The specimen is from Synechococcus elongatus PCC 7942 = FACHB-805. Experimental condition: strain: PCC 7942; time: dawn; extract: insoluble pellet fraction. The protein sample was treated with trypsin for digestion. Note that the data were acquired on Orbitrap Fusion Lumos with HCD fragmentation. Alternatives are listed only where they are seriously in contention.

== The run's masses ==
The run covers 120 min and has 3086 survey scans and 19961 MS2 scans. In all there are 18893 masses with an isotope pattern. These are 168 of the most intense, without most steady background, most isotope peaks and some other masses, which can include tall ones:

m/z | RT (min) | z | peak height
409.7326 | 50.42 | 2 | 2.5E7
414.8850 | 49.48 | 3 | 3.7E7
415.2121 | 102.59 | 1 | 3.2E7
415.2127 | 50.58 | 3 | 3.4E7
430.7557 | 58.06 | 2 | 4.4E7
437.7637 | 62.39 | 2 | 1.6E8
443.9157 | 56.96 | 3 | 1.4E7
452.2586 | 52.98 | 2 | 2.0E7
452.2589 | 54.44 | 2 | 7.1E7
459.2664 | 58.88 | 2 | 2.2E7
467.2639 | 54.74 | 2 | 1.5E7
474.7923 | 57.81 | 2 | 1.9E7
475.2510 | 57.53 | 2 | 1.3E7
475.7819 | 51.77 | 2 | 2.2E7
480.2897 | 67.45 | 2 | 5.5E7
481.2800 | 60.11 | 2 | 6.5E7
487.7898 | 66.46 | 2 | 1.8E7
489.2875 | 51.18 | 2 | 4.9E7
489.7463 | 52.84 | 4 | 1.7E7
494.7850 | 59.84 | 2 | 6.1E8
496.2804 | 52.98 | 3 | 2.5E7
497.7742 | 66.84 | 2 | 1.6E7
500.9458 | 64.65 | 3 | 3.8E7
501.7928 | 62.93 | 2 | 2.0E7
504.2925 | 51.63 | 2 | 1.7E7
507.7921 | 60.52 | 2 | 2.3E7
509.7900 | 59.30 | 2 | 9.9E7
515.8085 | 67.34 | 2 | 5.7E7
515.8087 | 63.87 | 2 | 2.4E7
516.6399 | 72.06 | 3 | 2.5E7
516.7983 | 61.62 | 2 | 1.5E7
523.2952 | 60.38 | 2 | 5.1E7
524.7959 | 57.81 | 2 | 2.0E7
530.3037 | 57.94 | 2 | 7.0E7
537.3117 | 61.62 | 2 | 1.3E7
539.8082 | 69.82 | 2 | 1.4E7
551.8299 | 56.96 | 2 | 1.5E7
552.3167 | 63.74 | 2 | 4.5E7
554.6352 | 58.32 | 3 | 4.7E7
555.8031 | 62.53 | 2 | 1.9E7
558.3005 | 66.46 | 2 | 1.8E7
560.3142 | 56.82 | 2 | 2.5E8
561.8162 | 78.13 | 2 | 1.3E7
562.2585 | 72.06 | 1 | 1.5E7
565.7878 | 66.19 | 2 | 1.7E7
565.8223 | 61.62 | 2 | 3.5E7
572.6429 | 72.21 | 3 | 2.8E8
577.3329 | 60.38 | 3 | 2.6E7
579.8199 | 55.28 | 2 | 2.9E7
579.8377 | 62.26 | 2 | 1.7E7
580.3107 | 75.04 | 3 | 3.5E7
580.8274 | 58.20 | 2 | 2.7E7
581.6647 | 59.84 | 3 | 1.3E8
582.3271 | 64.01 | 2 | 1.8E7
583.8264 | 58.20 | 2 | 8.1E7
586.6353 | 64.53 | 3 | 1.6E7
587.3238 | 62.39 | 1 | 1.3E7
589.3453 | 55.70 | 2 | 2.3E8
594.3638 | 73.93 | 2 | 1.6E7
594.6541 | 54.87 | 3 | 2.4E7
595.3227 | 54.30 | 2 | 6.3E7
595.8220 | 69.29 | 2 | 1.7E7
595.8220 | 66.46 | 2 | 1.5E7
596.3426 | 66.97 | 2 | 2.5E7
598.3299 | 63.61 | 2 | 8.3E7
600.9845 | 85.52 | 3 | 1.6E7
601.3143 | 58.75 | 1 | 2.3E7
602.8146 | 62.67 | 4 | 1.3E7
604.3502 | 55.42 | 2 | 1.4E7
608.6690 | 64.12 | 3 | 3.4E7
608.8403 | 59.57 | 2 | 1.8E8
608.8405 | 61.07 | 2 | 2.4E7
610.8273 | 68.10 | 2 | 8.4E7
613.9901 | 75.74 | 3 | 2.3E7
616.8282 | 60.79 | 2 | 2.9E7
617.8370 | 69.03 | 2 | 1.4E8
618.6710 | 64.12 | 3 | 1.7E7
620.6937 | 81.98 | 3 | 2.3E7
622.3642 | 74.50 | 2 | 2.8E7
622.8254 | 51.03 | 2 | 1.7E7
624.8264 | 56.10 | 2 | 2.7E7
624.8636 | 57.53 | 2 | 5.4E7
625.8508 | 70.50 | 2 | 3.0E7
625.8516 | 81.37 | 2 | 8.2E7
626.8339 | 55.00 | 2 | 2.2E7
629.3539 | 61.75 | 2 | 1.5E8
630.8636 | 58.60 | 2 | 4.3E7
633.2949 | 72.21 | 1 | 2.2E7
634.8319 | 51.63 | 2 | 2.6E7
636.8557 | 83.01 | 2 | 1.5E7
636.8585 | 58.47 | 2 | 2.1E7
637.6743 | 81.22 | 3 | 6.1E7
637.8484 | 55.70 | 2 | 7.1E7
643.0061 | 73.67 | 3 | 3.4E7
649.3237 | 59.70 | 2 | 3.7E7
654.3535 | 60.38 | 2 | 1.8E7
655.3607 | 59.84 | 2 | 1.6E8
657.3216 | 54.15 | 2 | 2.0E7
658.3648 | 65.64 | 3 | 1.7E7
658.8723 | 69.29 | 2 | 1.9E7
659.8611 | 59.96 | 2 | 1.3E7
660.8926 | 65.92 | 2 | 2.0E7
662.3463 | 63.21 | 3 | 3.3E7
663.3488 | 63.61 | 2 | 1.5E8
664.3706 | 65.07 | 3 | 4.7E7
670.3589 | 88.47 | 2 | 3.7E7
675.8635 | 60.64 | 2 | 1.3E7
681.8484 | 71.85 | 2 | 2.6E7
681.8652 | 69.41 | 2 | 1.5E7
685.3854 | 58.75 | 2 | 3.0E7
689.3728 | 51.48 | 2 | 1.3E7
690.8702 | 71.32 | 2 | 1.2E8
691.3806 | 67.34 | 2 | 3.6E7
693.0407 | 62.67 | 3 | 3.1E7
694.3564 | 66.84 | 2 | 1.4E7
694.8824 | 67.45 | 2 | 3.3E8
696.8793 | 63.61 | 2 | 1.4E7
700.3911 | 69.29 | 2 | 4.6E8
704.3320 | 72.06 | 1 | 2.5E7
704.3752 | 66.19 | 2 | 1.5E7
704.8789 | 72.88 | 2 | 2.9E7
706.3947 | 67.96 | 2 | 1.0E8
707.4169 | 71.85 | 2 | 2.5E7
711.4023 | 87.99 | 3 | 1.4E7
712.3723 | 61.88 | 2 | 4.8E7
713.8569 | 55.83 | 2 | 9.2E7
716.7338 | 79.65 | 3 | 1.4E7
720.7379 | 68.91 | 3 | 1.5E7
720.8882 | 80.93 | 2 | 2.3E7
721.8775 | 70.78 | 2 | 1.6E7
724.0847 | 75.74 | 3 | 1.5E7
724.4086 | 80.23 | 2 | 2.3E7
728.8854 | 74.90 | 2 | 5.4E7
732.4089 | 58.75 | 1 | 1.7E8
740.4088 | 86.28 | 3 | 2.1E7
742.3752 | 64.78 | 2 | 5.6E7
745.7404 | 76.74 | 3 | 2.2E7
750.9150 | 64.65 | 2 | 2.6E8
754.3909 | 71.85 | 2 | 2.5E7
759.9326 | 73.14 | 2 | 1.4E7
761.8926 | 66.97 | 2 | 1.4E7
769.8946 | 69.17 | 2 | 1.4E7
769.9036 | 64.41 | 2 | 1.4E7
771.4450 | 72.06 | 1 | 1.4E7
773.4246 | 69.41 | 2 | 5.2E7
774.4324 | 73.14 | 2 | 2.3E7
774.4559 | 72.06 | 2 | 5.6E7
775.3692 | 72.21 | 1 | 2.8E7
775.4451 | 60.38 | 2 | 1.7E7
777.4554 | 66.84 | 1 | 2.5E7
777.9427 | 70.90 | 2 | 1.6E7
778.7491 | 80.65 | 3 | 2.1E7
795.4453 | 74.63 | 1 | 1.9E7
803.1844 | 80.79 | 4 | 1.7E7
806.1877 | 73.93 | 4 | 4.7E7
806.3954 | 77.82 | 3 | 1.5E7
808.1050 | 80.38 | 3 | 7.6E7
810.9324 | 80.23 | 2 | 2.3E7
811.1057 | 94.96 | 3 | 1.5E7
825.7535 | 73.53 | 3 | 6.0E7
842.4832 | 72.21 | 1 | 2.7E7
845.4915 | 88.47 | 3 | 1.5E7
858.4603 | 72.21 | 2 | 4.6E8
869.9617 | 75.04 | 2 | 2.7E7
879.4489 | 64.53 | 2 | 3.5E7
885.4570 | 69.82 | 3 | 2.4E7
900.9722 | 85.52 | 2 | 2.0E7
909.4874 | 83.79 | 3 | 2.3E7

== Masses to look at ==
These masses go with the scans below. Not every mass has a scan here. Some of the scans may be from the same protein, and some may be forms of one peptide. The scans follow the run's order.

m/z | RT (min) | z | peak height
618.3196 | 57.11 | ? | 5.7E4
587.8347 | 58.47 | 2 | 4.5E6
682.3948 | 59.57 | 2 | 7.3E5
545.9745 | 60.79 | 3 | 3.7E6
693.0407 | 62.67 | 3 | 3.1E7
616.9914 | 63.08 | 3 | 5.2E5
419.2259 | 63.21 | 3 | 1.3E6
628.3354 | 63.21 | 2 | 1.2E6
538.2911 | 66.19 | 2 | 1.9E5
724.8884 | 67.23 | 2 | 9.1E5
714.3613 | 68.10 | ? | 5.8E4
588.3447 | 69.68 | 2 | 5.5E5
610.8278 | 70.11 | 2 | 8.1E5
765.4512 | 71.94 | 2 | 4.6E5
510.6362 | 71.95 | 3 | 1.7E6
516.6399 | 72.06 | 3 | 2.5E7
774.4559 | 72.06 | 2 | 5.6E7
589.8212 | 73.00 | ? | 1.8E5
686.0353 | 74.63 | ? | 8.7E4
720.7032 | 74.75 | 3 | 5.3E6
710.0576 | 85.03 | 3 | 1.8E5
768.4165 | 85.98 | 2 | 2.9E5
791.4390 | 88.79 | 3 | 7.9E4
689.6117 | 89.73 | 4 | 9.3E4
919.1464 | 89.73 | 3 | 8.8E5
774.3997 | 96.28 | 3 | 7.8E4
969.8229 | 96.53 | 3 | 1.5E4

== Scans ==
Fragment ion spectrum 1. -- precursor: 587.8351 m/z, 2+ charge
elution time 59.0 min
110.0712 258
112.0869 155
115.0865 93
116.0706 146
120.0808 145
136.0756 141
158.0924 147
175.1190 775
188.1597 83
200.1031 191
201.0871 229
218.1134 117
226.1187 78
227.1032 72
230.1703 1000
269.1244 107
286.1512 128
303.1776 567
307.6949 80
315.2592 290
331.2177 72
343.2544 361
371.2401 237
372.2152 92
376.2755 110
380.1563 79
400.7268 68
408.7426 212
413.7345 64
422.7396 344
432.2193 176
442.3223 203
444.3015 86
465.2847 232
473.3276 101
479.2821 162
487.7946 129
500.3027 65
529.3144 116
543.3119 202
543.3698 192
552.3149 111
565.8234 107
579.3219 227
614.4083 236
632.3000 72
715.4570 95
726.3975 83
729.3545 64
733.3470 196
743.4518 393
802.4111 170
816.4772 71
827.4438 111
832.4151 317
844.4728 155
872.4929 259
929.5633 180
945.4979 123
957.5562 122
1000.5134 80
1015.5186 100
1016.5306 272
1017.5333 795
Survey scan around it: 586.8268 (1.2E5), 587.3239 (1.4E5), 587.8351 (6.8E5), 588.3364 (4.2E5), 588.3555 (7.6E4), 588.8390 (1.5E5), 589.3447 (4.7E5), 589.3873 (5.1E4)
Peaks accounted for:
- 175.1190: y1
- 303.1776: y2
- 432.2193: y3
- 632.3000: y5
- 733.3470: y6
- 832.4151: y7
- 343.2544: b1
- 442.3223: b2
- 543.3698: b3
- 614.4083: b4
- 743.4518: b5
- 872.4929: b6
- 158.0924: y1-NH3
- 286.1512: y2-NH3
- 315.2592: a1
- 715.4570: a5
- 579.3219: prec-NH3(2+)
- 112.0869: imm. R-NH3
- 230.1703: intact tag
ID: [TMT6plex]-LVTAEEQR - secure
From: Uncharacterized protein (Synpcc7942_1078, Q31PB1)

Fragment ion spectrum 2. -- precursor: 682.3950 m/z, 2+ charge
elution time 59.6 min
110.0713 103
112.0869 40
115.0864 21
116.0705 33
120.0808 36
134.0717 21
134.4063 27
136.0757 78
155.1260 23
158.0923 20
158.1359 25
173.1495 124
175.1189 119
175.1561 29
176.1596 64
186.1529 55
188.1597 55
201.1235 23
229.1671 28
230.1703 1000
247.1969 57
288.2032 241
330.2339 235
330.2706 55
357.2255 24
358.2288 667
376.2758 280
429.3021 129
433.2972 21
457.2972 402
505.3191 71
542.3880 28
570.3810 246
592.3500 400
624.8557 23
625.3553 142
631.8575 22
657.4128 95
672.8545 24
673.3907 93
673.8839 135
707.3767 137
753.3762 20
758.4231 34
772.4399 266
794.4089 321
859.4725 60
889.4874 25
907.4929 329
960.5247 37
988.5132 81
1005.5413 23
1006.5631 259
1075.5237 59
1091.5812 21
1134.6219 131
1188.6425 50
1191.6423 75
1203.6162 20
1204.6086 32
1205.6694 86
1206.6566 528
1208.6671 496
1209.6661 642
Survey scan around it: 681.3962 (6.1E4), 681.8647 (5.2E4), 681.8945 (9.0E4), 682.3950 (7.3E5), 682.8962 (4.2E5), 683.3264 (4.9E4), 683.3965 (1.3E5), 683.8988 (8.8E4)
Peaks accounted for:
- 376.2758: y1
- 505.3191: y2
- 592.3500: y3
- 707.3767: y4
- 794.4089: y5
- 907.4929: y6
- 1006.5631: y7
- 358.2288: b1
- 457.2972: b2
- 570.3810: b3
- 657.4128: b4
- 772.4399: b5
- 859.4725: b6
- 988.5132: b7
- 889.4874: y6-H2O
- 330.2339: a1
- 429.3021: a2
- 542.3880: a3
- 960.5247: a7
- 673.3907: prec-H2O(2+)
- 673.8839: prec-NH3(2+)
- 201.1235: internal LS
- 230.1703: intact tag
ID: [TMT6plex]-QVLSDSEK[TMT6plex] - secure
From: Allophycocyanin alpha-B chain (syc1273_d, P11390)

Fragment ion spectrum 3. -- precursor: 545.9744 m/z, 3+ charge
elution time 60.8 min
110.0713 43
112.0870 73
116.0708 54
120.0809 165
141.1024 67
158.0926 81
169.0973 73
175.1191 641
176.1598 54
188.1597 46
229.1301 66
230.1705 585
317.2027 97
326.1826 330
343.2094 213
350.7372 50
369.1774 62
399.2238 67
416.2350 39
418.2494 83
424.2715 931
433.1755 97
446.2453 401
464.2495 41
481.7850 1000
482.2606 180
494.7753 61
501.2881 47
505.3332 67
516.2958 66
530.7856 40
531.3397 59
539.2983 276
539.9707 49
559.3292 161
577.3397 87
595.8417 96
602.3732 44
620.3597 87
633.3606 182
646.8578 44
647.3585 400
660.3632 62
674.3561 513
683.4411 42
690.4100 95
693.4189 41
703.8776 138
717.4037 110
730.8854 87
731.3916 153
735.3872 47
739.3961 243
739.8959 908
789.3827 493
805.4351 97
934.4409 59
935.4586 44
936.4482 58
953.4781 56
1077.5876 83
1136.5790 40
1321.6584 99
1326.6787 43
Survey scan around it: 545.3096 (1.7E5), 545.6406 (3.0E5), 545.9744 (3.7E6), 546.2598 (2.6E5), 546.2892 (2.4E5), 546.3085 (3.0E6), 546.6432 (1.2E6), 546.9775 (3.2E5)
Peaks accounted for:
- 175.1191: y1
- 343.2094: y3
- 350.7372: y4(2+)
- 424.2715: y5(2+)
- 481.7850: y6(2+)
- 1077.5876: y7
- 539.2983: y7(2+)
- 595.8417: y8(2+)
- 660.3632: y9(2+)
- 317.2027: b1
- 446.2453: b2
- 559.3292: b3
- 674.3561: b4
- 789.3827: b5
- 936.4482: b6
- 647.3585: b7(2+)
- 158.0926: y1-NH3
- 229.1301: y2-NH3
- 326.1826: y3-NH3
- 683.4411: y4-NH3
- 530.7856: y7-NH3(2+)
- 418.2494: a2
- 531.3397: a3
- 539.9707: prec-H2O(3+)
- 141.1024: internal PA-CO
- 169.0973: internal PA
- 505.3332: internal FK[TMT6plex]
- 620.3597: internal DFK[TMT6plex]
- 717.4037: internal DFK[TMT6plex]P
- 735.3872: internal N[Deamidated]DFK[TMT6plex]
- 112.0870: imm. R-NH3
- 120.0809: imm. F
- 230.1705: intact tag
ID: [TMT6plex]-SEIN[Deamidated]DFK[TMT6plex]PAR - secure
From: Circadian clock oscillator protein KaiC (kaiC, Q79PF4)

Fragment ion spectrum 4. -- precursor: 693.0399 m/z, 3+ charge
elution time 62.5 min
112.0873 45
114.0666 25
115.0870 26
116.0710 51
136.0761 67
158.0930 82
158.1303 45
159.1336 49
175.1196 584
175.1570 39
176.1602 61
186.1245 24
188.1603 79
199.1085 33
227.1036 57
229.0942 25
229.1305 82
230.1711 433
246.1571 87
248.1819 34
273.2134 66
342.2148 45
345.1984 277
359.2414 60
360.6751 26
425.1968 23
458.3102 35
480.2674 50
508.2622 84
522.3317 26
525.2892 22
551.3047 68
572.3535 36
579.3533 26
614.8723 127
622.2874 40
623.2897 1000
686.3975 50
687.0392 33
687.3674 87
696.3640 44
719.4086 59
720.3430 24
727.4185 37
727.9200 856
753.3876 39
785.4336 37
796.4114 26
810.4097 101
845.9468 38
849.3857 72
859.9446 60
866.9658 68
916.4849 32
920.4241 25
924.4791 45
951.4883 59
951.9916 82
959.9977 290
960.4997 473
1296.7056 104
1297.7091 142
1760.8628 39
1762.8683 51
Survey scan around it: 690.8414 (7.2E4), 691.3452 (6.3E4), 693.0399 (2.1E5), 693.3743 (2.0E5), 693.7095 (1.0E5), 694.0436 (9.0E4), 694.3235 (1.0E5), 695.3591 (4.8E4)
Peaks accounted for:
- 175.1196: y1
- 246.1571: y2
- 359.2414: y3
- 458.3102: y4
- 572.3535: y5
- 686.3975: y6
- 522.3317: y7(2+)
- 579.3533: y8(2+)
- 614.8723: y9(2+)
- 727.9200: y11(2+)
- 785.4336: y12(2+)
- 866.9658: y13(2+)
- 345.1984: b1
- 508.2622: b2
- 623.2897: b3
- 720.3430: b4
- 849.3857: b5
- 920.4241: b6
- 696.3640: b8(2+)
- 753.3876: b9(2+)
- 810.4097: b10(2+)
- 859.9446: b11(2+)
- 916.4849: b12(2+)
- 158.0930: y1-NH3
- 229.1305: y2-NH3
- 342.2148: y3-NH3
- 719.4086: y11-NH3(2+)
- 480.2674: a2
- 687.0392: prec-H2O(3+)
- 687.3674: prec-NH3(3+)
- 199.1085: internal PE-CO
- 227.1036: internal PE
- 229.0942: internal NN
- 112.0873: imm. R-NH3
- 136.0761: imm. Y
- 230.1711: intact tag
ID: [TMT6plex]-DYDPEANK[TMT6plex]NNVLAR - secure
From: Photosystem I P700 chlorophyll a apoprotein A2 (psaB, Q31LJ1)

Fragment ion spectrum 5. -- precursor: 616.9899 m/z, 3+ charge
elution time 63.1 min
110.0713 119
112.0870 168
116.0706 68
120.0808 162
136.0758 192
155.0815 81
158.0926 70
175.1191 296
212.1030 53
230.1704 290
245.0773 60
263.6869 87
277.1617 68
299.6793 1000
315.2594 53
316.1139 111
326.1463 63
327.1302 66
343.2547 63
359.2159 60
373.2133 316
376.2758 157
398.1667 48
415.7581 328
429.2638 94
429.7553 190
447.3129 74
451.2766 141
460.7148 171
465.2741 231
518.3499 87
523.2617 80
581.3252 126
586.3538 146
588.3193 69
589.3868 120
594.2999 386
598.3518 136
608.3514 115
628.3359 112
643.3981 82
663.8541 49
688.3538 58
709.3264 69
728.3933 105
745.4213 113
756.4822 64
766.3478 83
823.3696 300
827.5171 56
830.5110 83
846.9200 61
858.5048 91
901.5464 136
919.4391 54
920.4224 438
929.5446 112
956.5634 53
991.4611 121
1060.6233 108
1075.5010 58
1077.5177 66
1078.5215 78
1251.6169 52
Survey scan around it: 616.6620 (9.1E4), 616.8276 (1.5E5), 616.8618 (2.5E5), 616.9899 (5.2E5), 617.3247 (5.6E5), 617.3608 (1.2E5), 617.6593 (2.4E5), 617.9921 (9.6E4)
Peaks accounted for:
- 175.1191: y1
- 523.2617: y4
- 594.2999: y5
- 709.3264: y6
- 766.3478: y7
- 823.3696: y8
- 920.4224: y9
- 460.7148: y9(2+)
- 991.4611: y10
- 1251.6169: y12
- 598.3518: b3
- 299.6793: b3(2+)
- 745.4213: b4
- 373.2133: b4(2+)
- 858.5048: b5
- 429.7553: b5(2+)
- 929.5446: b6
- 465.2741: b6(2+)
- 628.3359: b10(2+)
- 663.8541: b11(2+)
- 158.0926: y1-NH3
- 581.3252: b3-NH3
- 728.3933: b4-NH3
- 830.5110: a5
- 901.5464: a6
- 155.0815: internal PG
- 212.1030: internal PGG
- 327.1302: internal PGGN[Deamidated]
- 398.1667: internal PGGN[Deamidated]A
- 112.0870: imm. R-NH3
- 120.0808: imm. F
- 136.0758: imm. Y
- 230.1704: intact tag
ID: [TMT6plex]-RPDFIAPGGN[Deamidated]AYGQR - secure
From: Allophycocyanin alpha-B chain (syc1273_d, P11390)

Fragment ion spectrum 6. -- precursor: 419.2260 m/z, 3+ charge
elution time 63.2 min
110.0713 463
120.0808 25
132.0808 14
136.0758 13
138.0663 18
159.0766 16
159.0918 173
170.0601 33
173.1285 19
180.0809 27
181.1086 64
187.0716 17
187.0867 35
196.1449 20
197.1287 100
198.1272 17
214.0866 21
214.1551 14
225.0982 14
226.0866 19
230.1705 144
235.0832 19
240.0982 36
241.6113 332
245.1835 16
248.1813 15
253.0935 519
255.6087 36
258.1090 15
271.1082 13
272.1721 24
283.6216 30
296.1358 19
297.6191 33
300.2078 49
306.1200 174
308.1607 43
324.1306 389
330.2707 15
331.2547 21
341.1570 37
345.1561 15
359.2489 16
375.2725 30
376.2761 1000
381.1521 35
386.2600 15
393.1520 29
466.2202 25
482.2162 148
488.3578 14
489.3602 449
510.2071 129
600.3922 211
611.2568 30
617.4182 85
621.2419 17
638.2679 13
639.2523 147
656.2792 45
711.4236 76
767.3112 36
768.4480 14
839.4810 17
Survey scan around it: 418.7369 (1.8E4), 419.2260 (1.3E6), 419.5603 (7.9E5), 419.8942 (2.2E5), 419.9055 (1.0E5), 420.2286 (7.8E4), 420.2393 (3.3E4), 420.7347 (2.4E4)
Peaks accounted for:
- 376.2761: y1
- 489.3602: y2
- 245.1835: y2(2+)
- 617.4182: y3
- 253.0935: b2
- 324.1306: b3
- 510.2071: b4
- 255.6087: b4(2+)
- 639.2523: b5
- 767.3112: b6
- 359.2489: y1-NH3
- 600.3922: y3-NH3
- 235.0832: b2-H2O
- 306.1200: b3-H2O
- 621.2419: b5-H2O
- 225.0982: a2
- 296.1358: a3
- 482.2162: a4
- 611.2568: a5
- 159.0766: internal DA-CO
- 187.0716: internal DA
- 240.0982: internal EQ-H2O
- 258.1090: internal EQ
- 110.0713: imm. H
- 159.0918: imm. W
- 230.1705: intact tag
ID: HDAWEQLK[TMT6plex] - secure
From: Probable small ribosomal subunit protein cS23 (mut3G, O05161)

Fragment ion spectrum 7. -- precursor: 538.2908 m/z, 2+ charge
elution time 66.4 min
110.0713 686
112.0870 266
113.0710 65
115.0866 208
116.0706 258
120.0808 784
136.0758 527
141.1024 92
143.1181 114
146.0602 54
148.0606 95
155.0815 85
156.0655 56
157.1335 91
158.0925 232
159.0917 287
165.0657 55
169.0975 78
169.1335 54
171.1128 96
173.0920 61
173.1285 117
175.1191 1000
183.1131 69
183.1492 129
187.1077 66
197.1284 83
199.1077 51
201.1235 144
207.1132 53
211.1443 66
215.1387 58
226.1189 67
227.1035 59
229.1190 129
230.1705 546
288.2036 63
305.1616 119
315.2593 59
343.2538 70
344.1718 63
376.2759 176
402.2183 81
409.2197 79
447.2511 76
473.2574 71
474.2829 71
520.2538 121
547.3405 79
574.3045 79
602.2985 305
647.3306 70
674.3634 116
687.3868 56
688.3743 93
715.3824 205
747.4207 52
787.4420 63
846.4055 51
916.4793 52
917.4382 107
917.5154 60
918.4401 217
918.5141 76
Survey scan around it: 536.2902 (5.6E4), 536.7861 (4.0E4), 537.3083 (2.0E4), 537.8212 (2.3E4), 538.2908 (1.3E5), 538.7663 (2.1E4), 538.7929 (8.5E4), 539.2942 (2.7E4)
Peaks accounted for:
- 175.1191: y1
- 474.2829: y3
- 674.3634: y5
- 402.2183: b2
- 473.2574: b3
- 602.2985: b4
- 715.3824: b5
- 158.0925: y1-NH3
- 344.1718: y2-NH3
- 574.3045: a4
- 687.3868: a5
- 112.0870: imm. R-NH3
- 159.0917: imm. W
- 230.1705: intact tag
ID: [TMT6plex]-GDAELWR - probable
From: Heat shock protein DnaJ-like (Synpcc7942_0666, Q31QH1)

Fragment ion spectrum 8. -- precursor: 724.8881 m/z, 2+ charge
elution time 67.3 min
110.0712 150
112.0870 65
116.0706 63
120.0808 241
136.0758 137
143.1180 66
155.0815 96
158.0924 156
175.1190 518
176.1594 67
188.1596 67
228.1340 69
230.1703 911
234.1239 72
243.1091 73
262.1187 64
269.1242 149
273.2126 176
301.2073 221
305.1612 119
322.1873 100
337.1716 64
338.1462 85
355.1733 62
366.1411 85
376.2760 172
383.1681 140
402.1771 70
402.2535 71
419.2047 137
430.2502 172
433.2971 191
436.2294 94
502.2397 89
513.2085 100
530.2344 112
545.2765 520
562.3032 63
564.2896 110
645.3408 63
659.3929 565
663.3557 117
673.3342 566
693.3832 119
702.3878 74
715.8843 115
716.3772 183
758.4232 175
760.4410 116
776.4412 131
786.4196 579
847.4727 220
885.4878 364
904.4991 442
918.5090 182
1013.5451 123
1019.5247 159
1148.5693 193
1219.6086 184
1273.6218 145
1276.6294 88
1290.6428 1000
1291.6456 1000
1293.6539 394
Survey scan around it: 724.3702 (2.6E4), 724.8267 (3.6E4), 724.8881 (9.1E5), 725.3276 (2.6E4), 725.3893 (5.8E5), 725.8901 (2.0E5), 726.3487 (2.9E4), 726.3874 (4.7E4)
Peaks accounted for:
- 175.1190: y1
- 322.1873: y2
- 436.2294: y3
- 564.2896: y4
- 663.3557: y5
- 776.4412: y6
- 904.4991: y7
- 1019.5247: y8
- 1148.5693: y9
- 301.2073: b1
- 430.2502: b2
- 545.2765: b3
- 673.3342: b4
- 786.4196: b5
- 885.4878: b6
- 1013.5451: b7
- 158.0924: y1-NH3
- 305.1612: y2-NH3
- 419.2047: y3-NH3
- 273.2126: a1
- 402.2535: a2
- 645.3408: a4
- 758.4232: a5
- 715.8843: prec-H2O(2+)
- 716.3772: prec-NH3(2+)
- 228.1340: internal VQ
- 234.1239: internal NF-CO
- 243.1091: internal QN
- 262.1187: internal NF
- 112.0870: imm. R-NH3
- 120.0808: imm. F
- 230.1703: intact tag
ID: [TMT6plex]-AEDQIVQNFR - secure
From: Proton extrusion protein PxcA (pxcA, Q31PJ8)

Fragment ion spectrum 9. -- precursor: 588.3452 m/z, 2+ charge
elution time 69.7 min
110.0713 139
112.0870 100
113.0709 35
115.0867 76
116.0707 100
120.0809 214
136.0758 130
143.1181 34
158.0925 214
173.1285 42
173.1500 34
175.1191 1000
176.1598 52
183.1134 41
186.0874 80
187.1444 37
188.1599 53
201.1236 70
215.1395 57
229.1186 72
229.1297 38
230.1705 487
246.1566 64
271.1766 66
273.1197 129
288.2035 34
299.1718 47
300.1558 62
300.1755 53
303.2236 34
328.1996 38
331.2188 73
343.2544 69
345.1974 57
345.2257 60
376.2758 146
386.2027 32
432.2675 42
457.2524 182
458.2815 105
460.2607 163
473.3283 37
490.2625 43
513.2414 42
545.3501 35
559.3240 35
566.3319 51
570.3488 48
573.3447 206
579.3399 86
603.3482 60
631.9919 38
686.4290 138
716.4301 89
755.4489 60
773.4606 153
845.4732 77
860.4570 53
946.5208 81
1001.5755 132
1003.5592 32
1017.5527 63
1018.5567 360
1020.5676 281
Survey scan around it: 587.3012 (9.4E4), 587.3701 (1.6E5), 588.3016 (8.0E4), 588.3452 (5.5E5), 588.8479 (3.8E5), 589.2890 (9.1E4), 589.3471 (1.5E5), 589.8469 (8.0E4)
Peaks accounted for:
- 175.1191: y1
- 490.2625: y4
- 603.3482: y5
- 716.4301: y6
- 845.4732: y7
- 331.2188: b1
- 460.2607: b2
- 573.3447: b3
- 686.4290: b4
- 773.4606: b5
- 1001.5755: b7
- 158.0925: y1-NH3
- 273.1197: y2-NH3
- 386.2027: y3-NH3
- 755.4489: b5-H2O
- 303.2236: a1
- 432.2675: a2
- 545.3501: a3
- 579.3399: prec-H2O(2+)
- 173.1285: internal LS-CO
- 183.1134: internal LS-H2O
- 201.1236: internal LS
- 229.1186: internal LD
- 112.0870: imm. R-NH3
- 230.1705: intact tag
ID: [TMT6plex]-TEILSLDR - secure
From: Thiamine-monophosphate kinase (thiL, Q54757)

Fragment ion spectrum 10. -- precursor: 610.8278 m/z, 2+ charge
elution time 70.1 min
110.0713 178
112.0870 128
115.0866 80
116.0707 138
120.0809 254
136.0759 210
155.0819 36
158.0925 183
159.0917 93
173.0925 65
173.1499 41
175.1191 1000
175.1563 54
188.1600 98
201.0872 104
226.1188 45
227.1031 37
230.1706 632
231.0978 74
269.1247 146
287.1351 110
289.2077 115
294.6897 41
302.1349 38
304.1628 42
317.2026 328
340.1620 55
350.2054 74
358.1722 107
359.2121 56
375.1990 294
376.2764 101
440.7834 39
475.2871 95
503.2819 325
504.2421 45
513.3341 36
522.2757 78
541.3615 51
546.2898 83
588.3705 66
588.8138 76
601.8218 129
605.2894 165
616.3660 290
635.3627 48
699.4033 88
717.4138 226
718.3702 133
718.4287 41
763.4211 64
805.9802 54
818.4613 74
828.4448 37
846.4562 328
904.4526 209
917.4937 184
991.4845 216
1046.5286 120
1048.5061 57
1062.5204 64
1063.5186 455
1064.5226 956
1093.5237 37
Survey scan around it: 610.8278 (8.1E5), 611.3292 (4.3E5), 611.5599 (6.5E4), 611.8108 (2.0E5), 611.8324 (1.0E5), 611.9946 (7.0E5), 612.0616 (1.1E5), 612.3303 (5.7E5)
Peaks accounted for:
- 175.1191: y1
- 304.1628: y2
- 375.1990: y3
- 504.2421: y4
- 605.2894: y5
- 718.3702: y6
- 904.4526: y7
- 317.2026: b1
- 503.2819: b2
- 616.3660: b3
- 717.4138: b4
- 846.4562: b5
- 917.4937: b6
- 1046.5286: b7
- 158.0925: y1-NH3
- 287.1351: y2-NH3
- 358.1722: y3-NH3
- 699.4033: b4-H2O
- 828.4448: b5-H2O
- 289.2077: a1
- 475.2871: a2
- 588.3705: a3
- 818.4613: a5
- 601.8218: prec-H2O(2+)
- 173.0925: internal EA-CO
- 201.0872: internal EA
- 231.0978: internal TE
- 302.1349: internal TEA
- 112.0870: imm. R-NH3
- 159.0917: imm. W
- 230.1706: intact tag
- 718.4287: b4 M+1
ID: [TMT6plex]-SWITEAER - secure
From: Probable small ribosomal subunit protein cS23 (mut3G, O05161)

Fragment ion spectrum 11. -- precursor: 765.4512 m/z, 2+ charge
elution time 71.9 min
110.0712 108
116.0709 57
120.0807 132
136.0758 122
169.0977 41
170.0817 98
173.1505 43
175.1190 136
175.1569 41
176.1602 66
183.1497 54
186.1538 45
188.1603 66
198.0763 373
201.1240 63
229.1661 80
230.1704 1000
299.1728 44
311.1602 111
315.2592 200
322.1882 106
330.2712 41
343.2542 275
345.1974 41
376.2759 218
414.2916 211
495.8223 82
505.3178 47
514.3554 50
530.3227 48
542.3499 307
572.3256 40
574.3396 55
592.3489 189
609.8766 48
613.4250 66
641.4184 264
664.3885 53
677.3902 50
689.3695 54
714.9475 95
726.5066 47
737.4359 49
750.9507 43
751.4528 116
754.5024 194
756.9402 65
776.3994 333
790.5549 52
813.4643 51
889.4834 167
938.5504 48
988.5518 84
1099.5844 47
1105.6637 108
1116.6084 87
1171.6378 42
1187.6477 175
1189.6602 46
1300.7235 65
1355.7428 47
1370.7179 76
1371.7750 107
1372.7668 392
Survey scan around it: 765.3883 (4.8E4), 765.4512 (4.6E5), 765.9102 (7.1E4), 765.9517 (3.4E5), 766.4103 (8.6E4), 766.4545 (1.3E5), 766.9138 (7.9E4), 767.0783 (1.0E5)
Compared with scan 2, the neutral mass is about 166.11 Da heavier. Shared peaks include that scan's y1, y2 and y3. Shifted by that mass: scan 2's b5 to 938.5504 (b7 here).
Peaks accounted for:
- 376.2759: y1
- 505.3178: y2
- 592.3489: y3
- 689.3695: y4
- 776.3994: y5
- 889.4834: y6
- 988.5518: y7
- 1116.6084: y8
- 1187.6477: y9
- 343.2542: b1
- 414.2916: b2
- 542.3499: b3
- 641.4184: b4
- 754.5024: b5
- 938.5504: b7
- 574.3396: y3-H2O
- 1099.5844: y8-NH3
- 315.2592: a1
- 514.3554: a3
- 613.4250: a4
- 726.5066: a5
- 756.9402: prec-NH3(2+)
- 201.1240: internal LS
- 299.1728: internal AQV
- 230.1704: intact tag
ID: [TMT6plex]-IAQVLSD[Dehydrated]SEK[TMT6plex] - favoured; [TMT6plex]-IAQVLS[Dehydrated]DSEK[TMT6plex] - outside chance
Localization is not certain.
From: Allophycocyanin alpha-B chain (syc1273_d, P11390)

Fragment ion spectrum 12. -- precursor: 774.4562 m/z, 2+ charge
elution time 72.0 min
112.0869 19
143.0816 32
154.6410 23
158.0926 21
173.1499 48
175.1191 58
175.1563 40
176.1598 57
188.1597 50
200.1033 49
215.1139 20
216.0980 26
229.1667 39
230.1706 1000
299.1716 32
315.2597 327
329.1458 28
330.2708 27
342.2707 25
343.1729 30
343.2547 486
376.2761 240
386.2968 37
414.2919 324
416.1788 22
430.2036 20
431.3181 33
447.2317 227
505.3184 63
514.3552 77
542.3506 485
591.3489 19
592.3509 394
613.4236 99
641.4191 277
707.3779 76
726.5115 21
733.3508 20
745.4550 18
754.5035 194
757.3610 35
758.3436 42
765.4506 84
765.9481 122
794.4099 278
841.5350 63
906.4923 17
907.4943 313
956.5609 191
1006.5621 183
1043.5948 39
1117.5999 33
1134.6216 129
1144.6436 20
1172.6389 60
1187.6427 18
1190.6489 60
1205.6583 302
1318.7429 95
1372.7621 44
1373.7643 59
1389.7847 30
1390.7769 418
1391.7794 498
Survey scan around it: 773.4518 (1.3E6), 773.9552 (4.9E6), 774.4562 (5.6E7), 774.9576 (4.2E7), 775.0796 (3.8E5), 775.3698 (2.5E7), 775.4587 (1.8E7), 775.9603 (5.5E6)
Relative to scan 2, this peptide measures about 184.12 Da heavier. Recurring here: that scan's y1, y2, y3, y4, y5, y6 and y7. Moved by the same mass: that scan's b1 to 542.3506 (b3 here), b2 to 641.4191 (b4 here), b3 to 754.5035 (b5 here), b4 to 841.5350 (b6 here), b5 to 956.5609 (b7 here).
Peaks accounted for:
- 376.2761: y1
- 505.3184: y2
- 592.3509: y3
- 707.3779: y4
- 794.4099: y5
- 907.4943: y6
- 1006.5621: y7
- 1134.6216: y8
- 1205.6583: y9
- 343.2547: b1
- 414.2919: b2
- 542.3506: b3
- 641.4191: b4
- 754.5035: b5
- 841.5350: b6
- 956.5609: b7
- 1043.5948: b8
- 1172.6389: b9
- 1117.5999: y8-NH3
- 1187.6427: y9-H2O
- 315.2597: a1
- 386.2968: a2
- 514.3552: a3
- 613.4236: a4
- 726.5115: a5
- 1144.6436: a9
- 765.4506: prec-H2O(2+)
- 765.9481: prec-NH3(2+)
- 200.1033: internal AQ
- 299.1716: internal AQV
- 230.1706: intact tag
ID: [TMT6plex]-IAQVLSDSEK[TMT6plex] - secure
From: Allophycocyanin alpha-B chain (syc1273_d, P11390)

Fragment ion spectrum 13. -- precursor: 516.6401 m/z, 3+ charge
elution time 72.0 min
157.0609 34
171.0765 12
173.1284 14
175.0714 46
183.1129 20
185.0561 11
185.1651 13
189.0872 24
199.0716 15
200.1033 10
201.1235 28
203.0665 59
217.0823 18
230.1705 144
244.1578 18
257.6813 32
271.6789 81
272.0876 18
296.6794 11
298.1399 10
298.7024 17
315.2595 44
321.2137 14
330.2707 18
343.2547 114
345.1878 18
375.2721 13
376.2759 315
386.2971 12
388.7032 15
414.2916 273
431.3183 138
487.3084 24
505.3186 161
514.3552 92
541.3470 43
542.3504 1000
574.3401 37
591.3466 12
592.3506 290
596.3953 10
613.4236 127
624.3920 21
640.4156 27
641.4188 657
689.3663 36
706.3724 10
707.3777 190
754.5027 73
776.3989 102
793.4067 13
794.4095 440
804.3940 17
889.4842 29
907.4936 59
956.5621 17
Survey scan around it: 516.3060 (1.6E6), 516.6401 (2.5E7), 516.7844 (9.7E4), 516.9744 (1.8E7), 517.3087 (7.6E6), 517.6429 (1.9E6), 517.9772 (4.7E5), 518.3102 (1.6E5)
Same neutral mass as scan 12, at another charge and at about the same time. Recurring here: scan 12's b5, b7, y1, y2, y3, y4, y5 and y6.
Peaks accounted for:
- 376.2759: y1
- 505.3186: y2
- 592.3506: y3
- 296.6794: y3(2+)
- 707.3777: y4
- 794.4095: y5
- 907.4936: y6
- 343.2547: b1
- 414.2916: b2
- 542.3504: b3
- 641.4188: b4
- 754.5027: b5
- 956.5621: b7
- 487.3084: y2-H2O
- 244.1578: y2-H2O(2+)
- 574.3401: y3-H2O
- 689.3663: y4-H2O
- 345.1878: y4-H2O(2+)
- 776.3989: y5-H2O
- 388.7032: y5-H2O(2+)
- 889.4842: y6-H2O
- 624.3920: b4-NH3
- 315.2595: a1
- 386.2971: a2
- 514.3552: a3
- 613.4236: a4
- 173.1284: internal LS-CO
- 175.0714: internal SD-CO
- 183.1129: internal LS-H2O
- 185.0561: internal SD-H2O
- 189.0872: internal SE-CO
- 199.0716: internal SE-H2O
- 200.1033: internal AQ
- 201.1235: internal LS
- 203.0665: internal SD
- 217.0823: internal SE
- 230.1705: intact tag
ID: [TMT6plex]-IAQVLSDSEK[TMT6plex] - secure
From: Allophycocyanin alpha-B chain (syc1273_d, P11390)

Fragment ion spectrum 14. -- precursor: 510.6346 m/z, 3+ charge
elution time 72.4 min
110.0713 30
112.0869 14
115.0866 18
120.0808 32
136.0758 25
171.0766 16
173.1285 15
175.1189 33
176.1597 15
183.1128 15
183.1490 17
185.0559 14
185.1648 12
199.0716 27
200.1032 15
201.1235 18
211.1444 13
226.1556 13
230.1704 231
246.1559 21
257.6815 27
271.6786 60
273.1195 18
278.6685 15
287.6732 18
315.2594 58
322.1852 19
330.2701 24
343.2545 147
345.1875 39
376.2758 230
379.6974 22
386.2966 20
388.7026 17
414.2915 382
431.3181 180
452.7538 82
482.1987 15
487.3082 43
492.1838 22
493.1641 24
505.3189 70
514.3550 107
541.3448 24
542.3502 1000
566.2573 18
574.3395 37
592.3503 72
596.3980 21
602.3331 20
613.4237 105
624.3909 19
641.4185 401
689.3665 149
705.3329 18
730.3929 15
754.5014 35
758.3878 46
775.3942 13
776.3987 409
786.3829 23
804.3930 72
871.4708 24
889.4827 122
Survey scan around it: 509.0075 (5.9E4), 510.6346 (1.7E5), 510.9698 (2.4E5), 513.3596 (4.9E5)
Relative to scan 12, the neutral mass is about 18.02 Da lighter. Shared peaks include scan 12's b1, b2, b3, b4, b5, y1, y2 and y3. Shifted by that mass: that scan's y4 to 689.3665, y5 to 776.3987, y6 to 889.4827.
Peaks accounted for:
- 376.2758: y1
- 505.3189: y2
- 592.3503: y3
- 689.3665: y4
- 345.1875: y4(2+)
- 776.3987: y5
- 388.7026: y5(2+)
- 889.4827: y6
- 343.2545: b1
- 414.2915: b2
- 542.3502: b3
- 641.4185: b4
- 754.5014: b5
- 487.3082: y2-H2O
- 574.3395: y3-H2O
- 287.6732: y3-H2O(2+)
- 758.3878: y5-H2O
- 379.6974: y5-H2O(2+)
- 871.4708: y6-H2O
- 624.3909: b4-NH3
- 315.2594: a1
- 386.2966: a2
- 514.3550: a3
- 613.4237: a4
- 173.1285: internal LS-CO
- 183.1128: internal LS-H2O
- 185.0559: internal SD[Dehydrated]
- 200.1032: internal AQ
- 201.1235: internal LS
- 230.1704: intact tag
ID: [TMT6plex]-IAQVLSD[Dehydrated]SEK[TMT6plex] - favoured; [TMT6plex]-IAQVLSDS[Dehydrated]EK[TMT6plex] - outside chance
Localization is not certain.
From: Allophycocyanin alpha-B chain (syc1273_d, P11390)

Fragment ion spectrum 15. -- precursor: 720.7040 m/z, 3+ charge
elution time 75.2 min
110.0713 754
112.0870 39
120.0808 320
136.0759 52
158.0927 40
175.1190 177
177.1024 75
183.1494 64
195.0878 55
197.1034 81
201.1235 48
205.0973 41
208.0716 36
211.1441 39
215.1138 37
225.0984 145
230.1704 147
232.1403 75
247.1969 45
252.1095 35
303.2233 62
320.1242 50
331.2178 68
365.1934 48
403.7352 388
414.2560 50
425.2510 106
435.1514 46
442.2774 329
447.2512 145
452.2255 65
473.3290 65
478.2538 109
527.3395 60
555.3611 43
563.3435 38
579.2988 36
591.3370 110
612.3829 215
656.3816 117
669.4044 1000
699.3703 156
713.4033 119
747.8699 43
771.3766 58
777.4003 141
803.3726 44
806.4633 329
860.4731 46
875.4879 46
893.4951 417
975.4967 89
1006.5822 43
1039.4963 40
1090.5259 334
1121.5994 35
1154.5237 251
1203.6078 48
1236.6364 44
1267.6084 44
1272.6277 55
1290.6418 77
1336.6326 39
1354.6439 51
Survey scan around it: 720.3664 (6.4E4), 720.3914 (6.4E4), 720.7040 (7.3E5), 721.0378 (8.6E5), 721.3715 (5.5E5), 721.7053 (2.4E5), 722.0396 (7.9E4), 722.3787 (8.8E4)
Peaks accounted for:
- 175.1190: y1
- 232.1403: y2
- 442.2774: y4
- 555.3611: y5
- 612.3829: y6
- 669.4044: y7
- 806.4633: y8
- 403.7352: y8(2+)
- 893.4951: y9
- 447.2512: y9(2+)
- 1006.5822: y10
- 1121.5994: y11
- 1236.6364: y12
- 331.2178: b1
- 478.2538: b2
- 591.3370: b3
- 777.4003: b5
- 1039.4963: b7
- 1154.5237: b8
- 1267.6084: b9
- 1354.6439: b10
- 803.3726: b13(2+)
- 158.0927: y1-NH3
- 215.1138: y2-NH3
- 425.2510: y4-NH3
- 875.4879: y9-H2O
- 414.2560: b2-CH4SO
- 527.3395: b3-CH4SO
- 656.3816: b4-CH4SO
- 713.4033: b5-CH4SO
- 860.4731: b6-CH4SO
- 975.4967: b7-CH4SO
- 1090.5259: b8-CH4SO
- 1203.6078: b9-CH4SO
- 1290.6418: b10-CH4SO
- 1336.6326: b10-H2O
- 303.2233: a1
- 563.3435: a3
- 699.3703: prec-CH4SO(3+)
- 177.1024: internal GF-CO
- 183.1494: internal LP-CO
- 195.0878: internal HG
- 197.1034: internal SH-CO
- 201.1235: internal IS
- 205.0973: internal GF
- 211.1441: internal LP
- 225.0984: internal SH
- 252.1095: internal HGG
- 320.1242: internal GFD
- 365.1934: internal HGGL
- 435.1514: internal GFDD
- 110.0713: imm. H
- 112.0870: imm. R-NH3
- 120.0808: imm. F
- 230.1704: intact tag
ID: [TMT6plex]-TM[Oxidation]IEGFDDISHGGLPIGR - secure
From: Circadian clock oscillator protein KaiC (kaiC, Q79PF4)

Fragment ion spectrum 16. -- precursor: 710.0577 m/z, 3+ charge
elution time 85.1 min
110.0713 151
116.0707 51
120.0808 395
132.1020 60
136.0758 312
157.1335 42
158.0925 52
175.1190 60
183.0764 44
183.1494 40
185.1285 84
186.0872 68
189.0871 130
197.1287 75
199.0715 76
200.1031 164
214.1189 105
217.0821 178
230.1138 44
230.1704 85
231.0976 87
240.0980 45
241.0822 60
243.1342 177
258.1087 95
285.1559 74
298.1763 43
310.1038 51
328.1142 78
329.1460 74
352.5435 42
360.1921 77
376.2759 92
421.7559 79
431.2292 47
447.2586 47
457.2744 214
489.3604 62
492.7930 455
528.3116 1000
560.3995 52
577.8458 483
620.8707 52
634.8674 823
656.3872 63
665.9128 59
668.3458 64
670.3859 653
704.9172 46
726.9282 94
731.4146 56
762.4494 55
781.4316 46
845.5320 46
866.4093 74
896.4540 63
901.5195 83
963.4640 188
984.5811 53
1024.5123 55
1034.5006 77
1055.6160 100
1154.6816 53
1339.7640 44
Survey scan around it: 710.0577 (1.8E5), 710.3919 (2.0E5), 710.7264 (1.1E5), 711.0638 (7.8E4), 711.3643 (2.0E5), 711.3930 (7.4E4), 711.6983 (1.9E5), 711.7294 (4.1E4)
Peaks accounted for:
- 132.1020: y1
- 421.7559: b7(2+)
- 457.2744: b8(2+)
- 984.5811: b9
- 492.7930: b9(2+)
- 1055.6160: b10
- 528.3116: b10(2+)
- 1154.6816: b11
- 577.8458: b11(2+)
- 634.8674: b12(2+)
- 1339.7640: b13
- 670.3859: b13(2+)
- 726.9282: b14(2+)
- 762.4494: b15(2+)
- 243.1342: y2-H2O
- 157.1335: internal AI-CO
- 158.0925: internal NA-CO
- 185.1285: internal AI
- 186.0872: internal NA
- 189.0871: internal ES-CO
- 199.0715: internal ES-H2O
- 200.1031: internal AQ
- 214.1189: internal VN
- 217.0821: internal ES
- 230.1138: internal QE-CO
- 240.0980: internal QE-H2O
- 258.1087: internal QE
- 285.1559: internal AVN
- 329.1460: internal AQE
- 230.1704: intact tag
ID: [TMT6plex]-RGGSAIAAAAVNAIAQESEL - secure
From: Precorrin-8X methylmutase (Synpcc7942_1852, Q31M37)

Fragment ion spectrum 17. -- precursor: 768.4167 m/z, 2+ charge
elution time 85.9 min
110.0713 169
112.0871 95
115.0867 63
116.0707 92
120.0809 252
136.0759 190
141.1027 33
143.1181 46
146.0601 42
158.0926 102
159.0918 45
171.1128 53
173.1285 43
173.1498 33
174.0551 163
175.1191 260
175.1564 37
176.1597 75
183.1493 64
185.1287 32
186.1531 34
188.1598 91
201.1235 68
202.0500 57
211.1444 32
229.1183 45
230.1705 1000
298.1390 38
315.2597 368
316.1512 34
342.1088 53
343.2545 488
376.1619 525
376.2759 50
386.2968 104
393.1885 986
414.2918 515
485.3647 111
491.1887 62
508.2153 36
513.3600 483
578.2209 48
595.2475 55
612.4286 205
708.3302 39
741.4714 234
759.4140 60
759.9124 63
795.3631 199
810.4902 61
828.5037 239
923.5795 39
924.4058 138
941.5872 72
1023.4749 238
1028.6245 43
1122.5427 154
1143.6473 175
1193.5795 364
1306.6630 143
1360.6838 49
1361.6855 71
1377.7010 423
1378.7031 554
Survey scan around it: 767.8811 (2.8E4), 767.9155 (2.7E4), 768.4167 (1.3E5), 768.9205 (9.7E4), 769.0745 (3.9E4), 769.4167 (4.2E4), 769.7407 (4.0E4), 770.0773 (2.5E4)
Peaks accounted for:
- 175.1191: y1
- 393.1885: y2
- 508.2153: y3
- 595.2475: y4
- 708.3302: y5
- 795.3631: y6
- 924.4058: y7
- 1023.4749: y8
- 1122.5427: y9
- 1193.5795: y10
- 343.2545: b1
- 414.2918: b2
- 513.3600: b3
- 612.4286: b4
- 741.4714: b5
- 828.5037: b6
- 941.5872: b7
- 1028.6245: b8
- 1143.6473: b9
- 158.0926: y1-NH3
- 376.1619: y2-NH3
- 491.1887: y3-NH3
- 578.2209: y4-NH3
- 810.4902: b6-H2O
- 923.5795: b7-H2O
- 315.2597: a1
- 386.2968: a2
- 485.3647: a3
- 759.4140: prec-H2O(2+)
- 143.1181: internal AV-CO
- 171.1128: internal AV
- 173.1285: internal SL-CO
- 201.1235: internal SL
- 229.1183: internal VE
- 298.1390: internal VES-H2O
- 316.1512: internal VES
- 112.0871: imm. R-NH3
- 159.0918: imm. W
- 230.1705: intact tag
- 759.9124: prec-H2O(2+) M+1
ID: [TMT6plex]-LAVVESLSDW[Dioxidation]R - probable
From: Uncharacterized protein mut3D (mut3D, O05160)

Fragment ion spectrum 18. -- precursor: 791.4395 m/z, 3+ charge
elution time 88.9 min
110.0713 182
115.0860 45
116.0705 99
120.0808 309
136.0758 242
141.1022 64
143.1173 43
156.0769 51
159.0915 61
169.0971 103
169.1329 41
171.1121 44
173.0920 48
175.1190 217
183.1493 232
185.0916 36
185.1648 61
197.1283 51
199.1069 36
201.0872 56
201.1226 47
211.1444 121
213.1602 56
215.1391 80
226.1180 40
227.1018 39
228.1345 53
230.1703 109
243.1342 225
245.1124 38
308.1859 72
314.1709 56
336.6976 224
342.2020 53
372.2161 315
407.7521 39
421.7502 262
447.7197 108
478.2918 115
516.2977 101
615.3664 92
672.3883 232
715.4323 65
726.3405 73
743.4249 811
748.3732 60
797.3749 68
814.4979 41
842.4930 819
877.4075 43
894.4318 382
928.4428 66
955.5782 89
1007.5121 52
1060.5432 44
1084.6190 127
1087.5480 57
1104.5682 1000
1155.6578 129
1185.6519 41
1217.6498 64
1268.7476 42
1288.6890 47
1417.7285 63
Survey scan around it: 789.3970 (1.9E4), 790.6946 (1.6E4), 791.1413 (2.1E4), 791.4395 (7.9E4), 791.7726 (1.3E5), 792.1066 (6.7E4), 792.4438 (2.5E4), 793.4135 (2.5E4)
Peaks accounted for:
- 175.1190: y1
- 726.3405: y6
- 797.3749: y7
- 894.4318: y8
- 447.7197: y8(2+)
- 1007.5121: y9
- 1104.5682: y10
- 1217.6498: y11
- 1288.6890: y12
- 1417.7285: y13
- 516.2977: b3
- 615.3664: b4
- 672.3883: b5
- 743.4249: b6
- 842.4930: b7
- 955.5782: b8
- 1084.6190: b9
- 1155.6578: b10
- 1268.7476: b11
- 877.4075: y8-NH3
- 1087.5480: y10-NH3
- 715.4323: a6
- 814.4979: a7
- 141.1022: internal PA-CO
- 143.1173: internal AV-CO
- 169.0971: internal PA
- 171.1121: internal AV
- 173.0920: internal AT
- 183.1493: internal LP-CO
- 185.1648: internal VI-CO
- 201.0872: internal EA
- 211.1444: internal LP
- 213.1602: internal VI
- 215.1391: internal IE-CO
- 228.1345: internal QV
- 243.1342: internal IE
- 314.1709: internal IEA
- 342.2020: internal VIE
- 120.0808: imm. F
- 230.1703: intact tag
ID: [TMT6plex]-ASQVGAVIEALPLPATTSFDR - secure
From: Thiamine-monophosphate kinase (thiL, Q54757)

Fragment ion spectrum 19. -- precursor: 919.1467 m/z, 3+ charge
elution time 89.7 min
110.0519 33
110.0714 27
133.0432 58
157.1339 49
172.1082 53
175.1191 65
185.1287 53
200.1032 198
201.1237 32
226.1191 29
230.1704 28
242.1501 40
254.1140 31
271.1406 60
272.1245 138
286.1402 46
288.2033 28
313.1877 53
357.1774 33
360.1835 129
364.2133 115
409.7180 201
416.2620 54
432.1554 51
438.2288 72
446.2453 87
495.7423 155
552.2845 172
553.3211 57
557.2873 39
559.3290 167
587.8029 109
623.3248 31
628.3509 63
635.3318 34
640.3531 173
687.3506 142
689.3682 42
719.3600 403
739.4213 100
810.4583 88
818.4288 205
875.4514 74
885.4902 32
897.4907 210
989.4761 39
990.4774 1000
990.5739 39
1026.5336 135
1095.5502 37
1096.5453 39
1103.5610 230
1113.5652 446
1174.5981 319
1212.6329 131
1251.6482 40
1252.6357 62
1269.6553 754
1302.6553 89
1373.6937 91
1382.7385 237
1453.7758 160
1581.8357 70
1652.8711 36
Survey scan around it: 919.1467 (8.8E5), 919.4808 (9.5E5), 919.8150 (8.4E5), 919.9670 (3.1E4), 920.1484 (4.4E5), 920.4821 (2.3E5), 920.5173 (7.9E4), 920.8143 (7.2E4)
Peaks accounted for:
- 175.1191: y1
- 288.2033: y2
- 416.2620: y3
- 553.3211: y4
- 640.3531: y5
- 739.4213: y6
- 810.4583: y7
- 897.4907: y8
- 1026.5336: y9
- 1113.5652: y10
- 557.2873: y10(2+)
- 1212.6329: y11
- 1269.6553: y12
- 635.3318: y12(2+)
- 1382.7385: y13
- 1453.7758: y14
- 1581.8357: y15
- 1652.8711: y16
- 446.2453: b2
- 559.3290: b3
- 719.3600: b4
- 818.4288: b5
- 875.4514: b6
- 990.4774: b7
- 1103.5610: b8
- 1174.5981: b9
- 1302.6553: b10
- 1373.6937: b11
- 623.3248: y5-NH3
- 1095.5502: y10-H2O
- 1096.5453: y10-NH3
- 1251.6482: y12-H2O
- 1252.6357: y12-NH3
- 157.1339: internal LA-CO
- 172.1082: internal AQ-CO
- 185.1287: internal LA
- 200.1032: internal AQ
- 242.1501: internal QL
- 271.1406: internal AQA
- 272.1245: internal VGD
- 286.1402: internal GDL
- 313.1877: internal LAQ
- 357.1774: internal GDLA
- 432.1554: internal C[Carbamidomethyl]VGD
- 110.0714: imm. H
- 133.0432: imm. C(cam)
- 230.1704: intact tag
ID: [TMT6plex]-SELC[Carbamidomethyl]VGDLAQAIGVSESAVSHQLR - secure
From: Transcriptional repressor SmtB (smtB, P30340)

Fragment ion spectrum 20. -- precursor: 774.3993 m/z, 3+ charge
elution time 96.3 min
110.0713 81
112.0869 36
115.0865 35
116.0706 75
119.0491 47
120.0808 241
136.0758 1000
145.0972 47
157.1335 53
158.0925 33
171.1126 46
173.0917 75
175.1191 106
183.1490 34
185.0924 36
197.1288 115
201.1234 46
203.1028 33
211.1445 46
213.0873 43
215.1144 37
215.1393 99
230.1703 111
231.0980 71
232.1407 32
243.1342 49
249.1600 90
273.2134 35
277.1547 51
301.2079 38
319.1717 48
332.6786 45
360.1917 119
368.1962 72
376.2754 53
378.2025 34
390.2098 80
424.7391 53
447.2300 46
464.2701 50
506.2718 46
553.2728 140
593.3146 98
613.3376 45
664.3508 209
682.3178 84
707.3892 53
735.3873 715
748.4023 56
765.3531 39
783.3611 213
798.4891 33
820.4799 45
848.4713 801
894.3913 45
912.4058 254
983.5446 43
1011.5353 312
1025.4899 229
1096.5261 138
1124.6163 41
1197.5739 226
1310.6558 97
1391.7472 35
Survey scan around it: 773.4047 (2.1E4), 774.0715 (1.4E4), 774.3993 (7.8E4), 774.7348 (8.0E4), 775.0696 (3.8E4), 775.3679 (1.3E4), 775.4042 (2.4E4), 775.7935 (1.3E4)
Peaks accounted for:
- 175.1191: y1
- 232.1407: y2
- 319.1717: y3
- 390.2098: y4
- 553.2728: y5
- 682.3178: y6
- 783.3611: y7
- 912.4058: y8
- 1025.4899: y9
- 1096.5261: y10
- 1197.5739: y11
- 1310.6558: y12
- 301.2079: b1
- 464.2701: b2
- 593.3146: b3
- 664.3508: b4
- 735.3873: b5
- 848.4713: b6
- 1011.5353: b7
- 1124.6163: b8
- 158.0925: y1-NH3
- 215.1144: y2-NH3
- 765.3531: y7-H2O
- 894.3913: y8-H2O
- 273.2134: a1
- 707.3892: a5
- 820.4799: a6
- 983.5446: a7
- 145.0972: internal TA-CO
- 173.0917: internal TA
- 197.1288: internal IT-H2O
- 203.1028: internal ET-CO
- 213.0873: internal ET-H2O
- 215.1393: internal IT
- 231.0980: internal ET
- 243.1342: internal LE
- 249.1600: internal LY-CO
- 277.1547: internal LY
- 360.1917: internal YIT-H2O
- 378.2025: internal YIT
- 112.0869: imm. R-NH3
- 136.0758: imm. Y
- 230.1703: intact tag
ID: [TMT6plex]-AYEAALYITALETEYASGR - secure
From: Proton extrusion protein PxcA (pxcA, Q31PJ8)

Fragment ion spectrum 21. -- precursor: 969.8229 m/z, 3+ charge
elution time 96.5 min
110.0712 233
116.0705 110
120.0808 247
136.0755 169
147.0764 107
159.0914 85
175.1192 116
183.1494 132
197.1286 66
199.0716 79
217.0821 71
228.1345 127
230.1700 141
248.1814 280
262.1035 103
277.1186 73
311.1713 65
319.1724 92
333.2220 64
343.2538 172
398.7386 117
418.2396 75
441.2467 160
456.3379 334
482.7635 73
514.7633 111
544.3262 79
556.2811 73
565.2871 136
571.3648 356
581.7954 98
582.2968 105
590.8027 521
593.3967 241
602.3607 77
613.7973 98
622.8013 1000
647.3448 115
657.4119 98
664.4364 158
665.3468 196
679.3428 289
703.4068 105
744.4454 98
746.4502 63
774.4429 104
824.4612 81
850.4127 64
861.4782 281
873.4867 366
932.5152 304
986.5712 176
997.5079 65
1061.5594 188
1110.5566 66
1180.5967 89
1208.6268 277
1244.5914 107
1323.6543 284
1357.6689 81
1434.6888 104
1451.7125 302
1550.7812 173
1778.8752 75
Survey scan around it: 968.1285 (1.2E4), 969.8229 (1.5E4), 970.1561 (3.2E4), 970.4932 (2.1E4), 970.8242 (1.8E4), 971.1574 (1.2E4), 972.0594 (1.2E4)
Peaks accounted for:
- 175.1192: y1
- 319.1724: y3
- 418.2396: y4
- 602.3607: y6
- 703.4068: y7
- 774.4429: y8
- 861.4782: y9
- 932.5152: y10
- 1061.5594: y11
- 1208.6268: y12
- 1323.6543: y13
- 1451.7125: y14
- 1550.7812: y15
- 1778.8752: y17
- 343.2538: b1
- 456.3379: b2
- 593.3967: b3
- 664.4364: b4
- 824.4612: b5
- 441.2467: b6(2+)
- 514.7633: b7(2+)
- 565.2871: b8(2+)
- 1244.5914: b9
- 622.8013: b9(2+)
- 1357.6689: b10
- 679.3428: b10(2+)
- 850.4127: b13(2+)
- 1434.6888: y14-NH3
- 556.2811: b8-H2O(2+)
- 1180.5967: b9-CH4SO
- 613.7973: b9-H2O(2+)
- 199.0716: internal TD-H2O
- 217.0821: internal TD
- 228.1345: internal VQ
- 277.1186: internal FE
- 110.0712: imm. H
- 120.0808: imm. F
- 230.1700: intact tag
ID: [TMT6plex]-LIHAC[Carbamidomethyl]GM[Oxidation]TDIVQDFEASATALVSGR - secure
From: Precorrin-8X methylmutase (Synpcc7942_1852, Q31M37)

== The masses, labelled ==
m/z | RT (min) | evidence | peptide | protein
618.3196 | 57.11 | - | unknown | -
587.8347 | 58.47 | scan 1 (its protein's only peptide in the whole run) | [TMT6plex]-LVTAEEQR | Uncharacterized protein (Q31PB1) (rests on one peptide)
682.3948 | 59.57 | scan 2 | [TMT6plex]-QVLSDSEK[TMT6plex] | syc1273_d
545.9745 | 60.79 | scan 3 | [TMT6plex]-SEIN[Deamidated]DFK[TMT6plex]PAR | kaiC
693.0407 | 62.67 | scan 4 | [TMT6plex]-DYDPEANK[TMT6plex]NNVLAR | psaB
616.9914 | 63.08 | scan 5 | [TMT6plex]-RPDFIAPGGN[Deamidated]AYGQR | syc1273_d
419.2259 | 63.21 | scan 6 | HDAWEQLK[TMT6plex] | mut3G
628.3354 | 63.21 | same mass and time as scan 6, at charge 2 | HDAWEQLK[TMT6plex] | mut3G
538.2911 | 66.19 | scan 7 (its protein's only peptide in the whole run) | [TMT6plex]-GDAELWR | Heat shock protein DnaJ-like (Q31QH1) (rests on one peptide)
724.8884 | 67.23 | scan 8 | [TMT6plex]-AEDQIVQNFR | pxcA
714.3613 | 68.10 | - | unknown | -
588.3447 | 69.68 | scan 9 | [TMT6plex]-TEILSLDR | thiL
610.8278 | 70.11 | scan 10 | [TMT6plex]-SWITEAER | mut3G
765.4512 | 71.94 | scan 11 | [TMT6plex]-IAQVLSD[Dehydrated]SEK[TMT6plex] (site uncertain) | syc1273_d
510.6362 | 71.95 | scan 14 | [TMT6plex]-IAQVLSD[Dehydrated]SEK[TMT6plex] (site uncertain) | syc1273_d
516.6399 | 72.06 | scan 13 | [TMT6plex]-IAQVLSDSEK[TMT6plex] | syc1273_d
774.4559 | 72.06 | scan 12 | [TMT6plex]-IAQVLSDSEK[TMT6plex] | syc1273_d
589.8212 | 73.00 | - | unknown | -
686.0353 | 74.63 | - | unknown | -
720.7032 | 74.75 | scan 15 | [TMT6plex]-TM[Oxidation]IEGFDDISHGGLPIGR | kaiC
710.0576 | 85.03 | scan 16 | [TMT6plex]-RGGSAIAAAAVNAIAQESEL | Precorrin-8X methylmutase (Q31M37)
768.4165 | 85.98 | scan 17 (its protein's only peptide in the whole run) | [TMT6plex]-LAVVESLSDW[Dioxidation]R | mut3D (rests on one peptide)
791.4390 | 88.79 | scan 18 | [TMT6plex]-ASQVGAVIEALPLPATTSFDR | thiL
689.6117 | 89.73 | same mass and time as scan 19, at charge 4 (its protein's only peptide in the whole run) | [TMT6plex]-SELC[Carbamidomethyl]VGDLAQAIGVSESAVSHQLR | smtB (rests on one peptide)
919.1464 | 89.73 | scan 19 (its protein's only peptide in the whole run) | [TMT6plex]-SELC[Carbamidomethyl]VGDLAQAIGVSESAVSHQLR | smtB (rests on one peptide)
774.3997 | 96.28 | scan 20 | [TMT6plex]-AYEAALYITALETEYASGR | pxcA
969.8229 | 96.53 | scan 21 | [TMT6plex]-LIHAC[Carbamidomethyl]GM[Oxidation]TDIVQDFEASATALVSGR | Precorrin-8X methylmutase (Q31M37)

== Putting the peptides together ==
- Scans 2, 5, 11, 12, 13 and 14: 3 peptides of Allophycocyanin alpha-B chain (syc1273_d, P11390). These scans cover residues 39-48 and 62-76 of its 163 residues.
- Scans 3 and 15: 2 peptides of Circadian clock oscillator protein KaiC (kaiC, Q79PF4). These scans cover residues 23-40 and 365-374 of its 519 residues.
- Scans 6 and 10: 2 peptides of Probable small ribosomal subunit protein cS23 (mut3G, O05161). These scans cover residues 52-59 and 66-73 of its 112 residues.
- Scans 8 and 20: 2 peptides of Proton extrusion protein PxcA (pxcA, Q31PJ8). These scans cover residues 29-47 and 182-191 of its 421 residues.
- Scans 9 and 18: 2 peptides of Thiamine-monophosphate kinase (thiL, Q54757). These scans cover residues 236-256 and 312-319 of its 327 residues.
- Scans 16 and 21: 2 peptides of Precorrin-8X methylmutase (Synpcc7942_1852, Q31M37). These scans cover residues 39-63 and 190-209 of its 209 residues.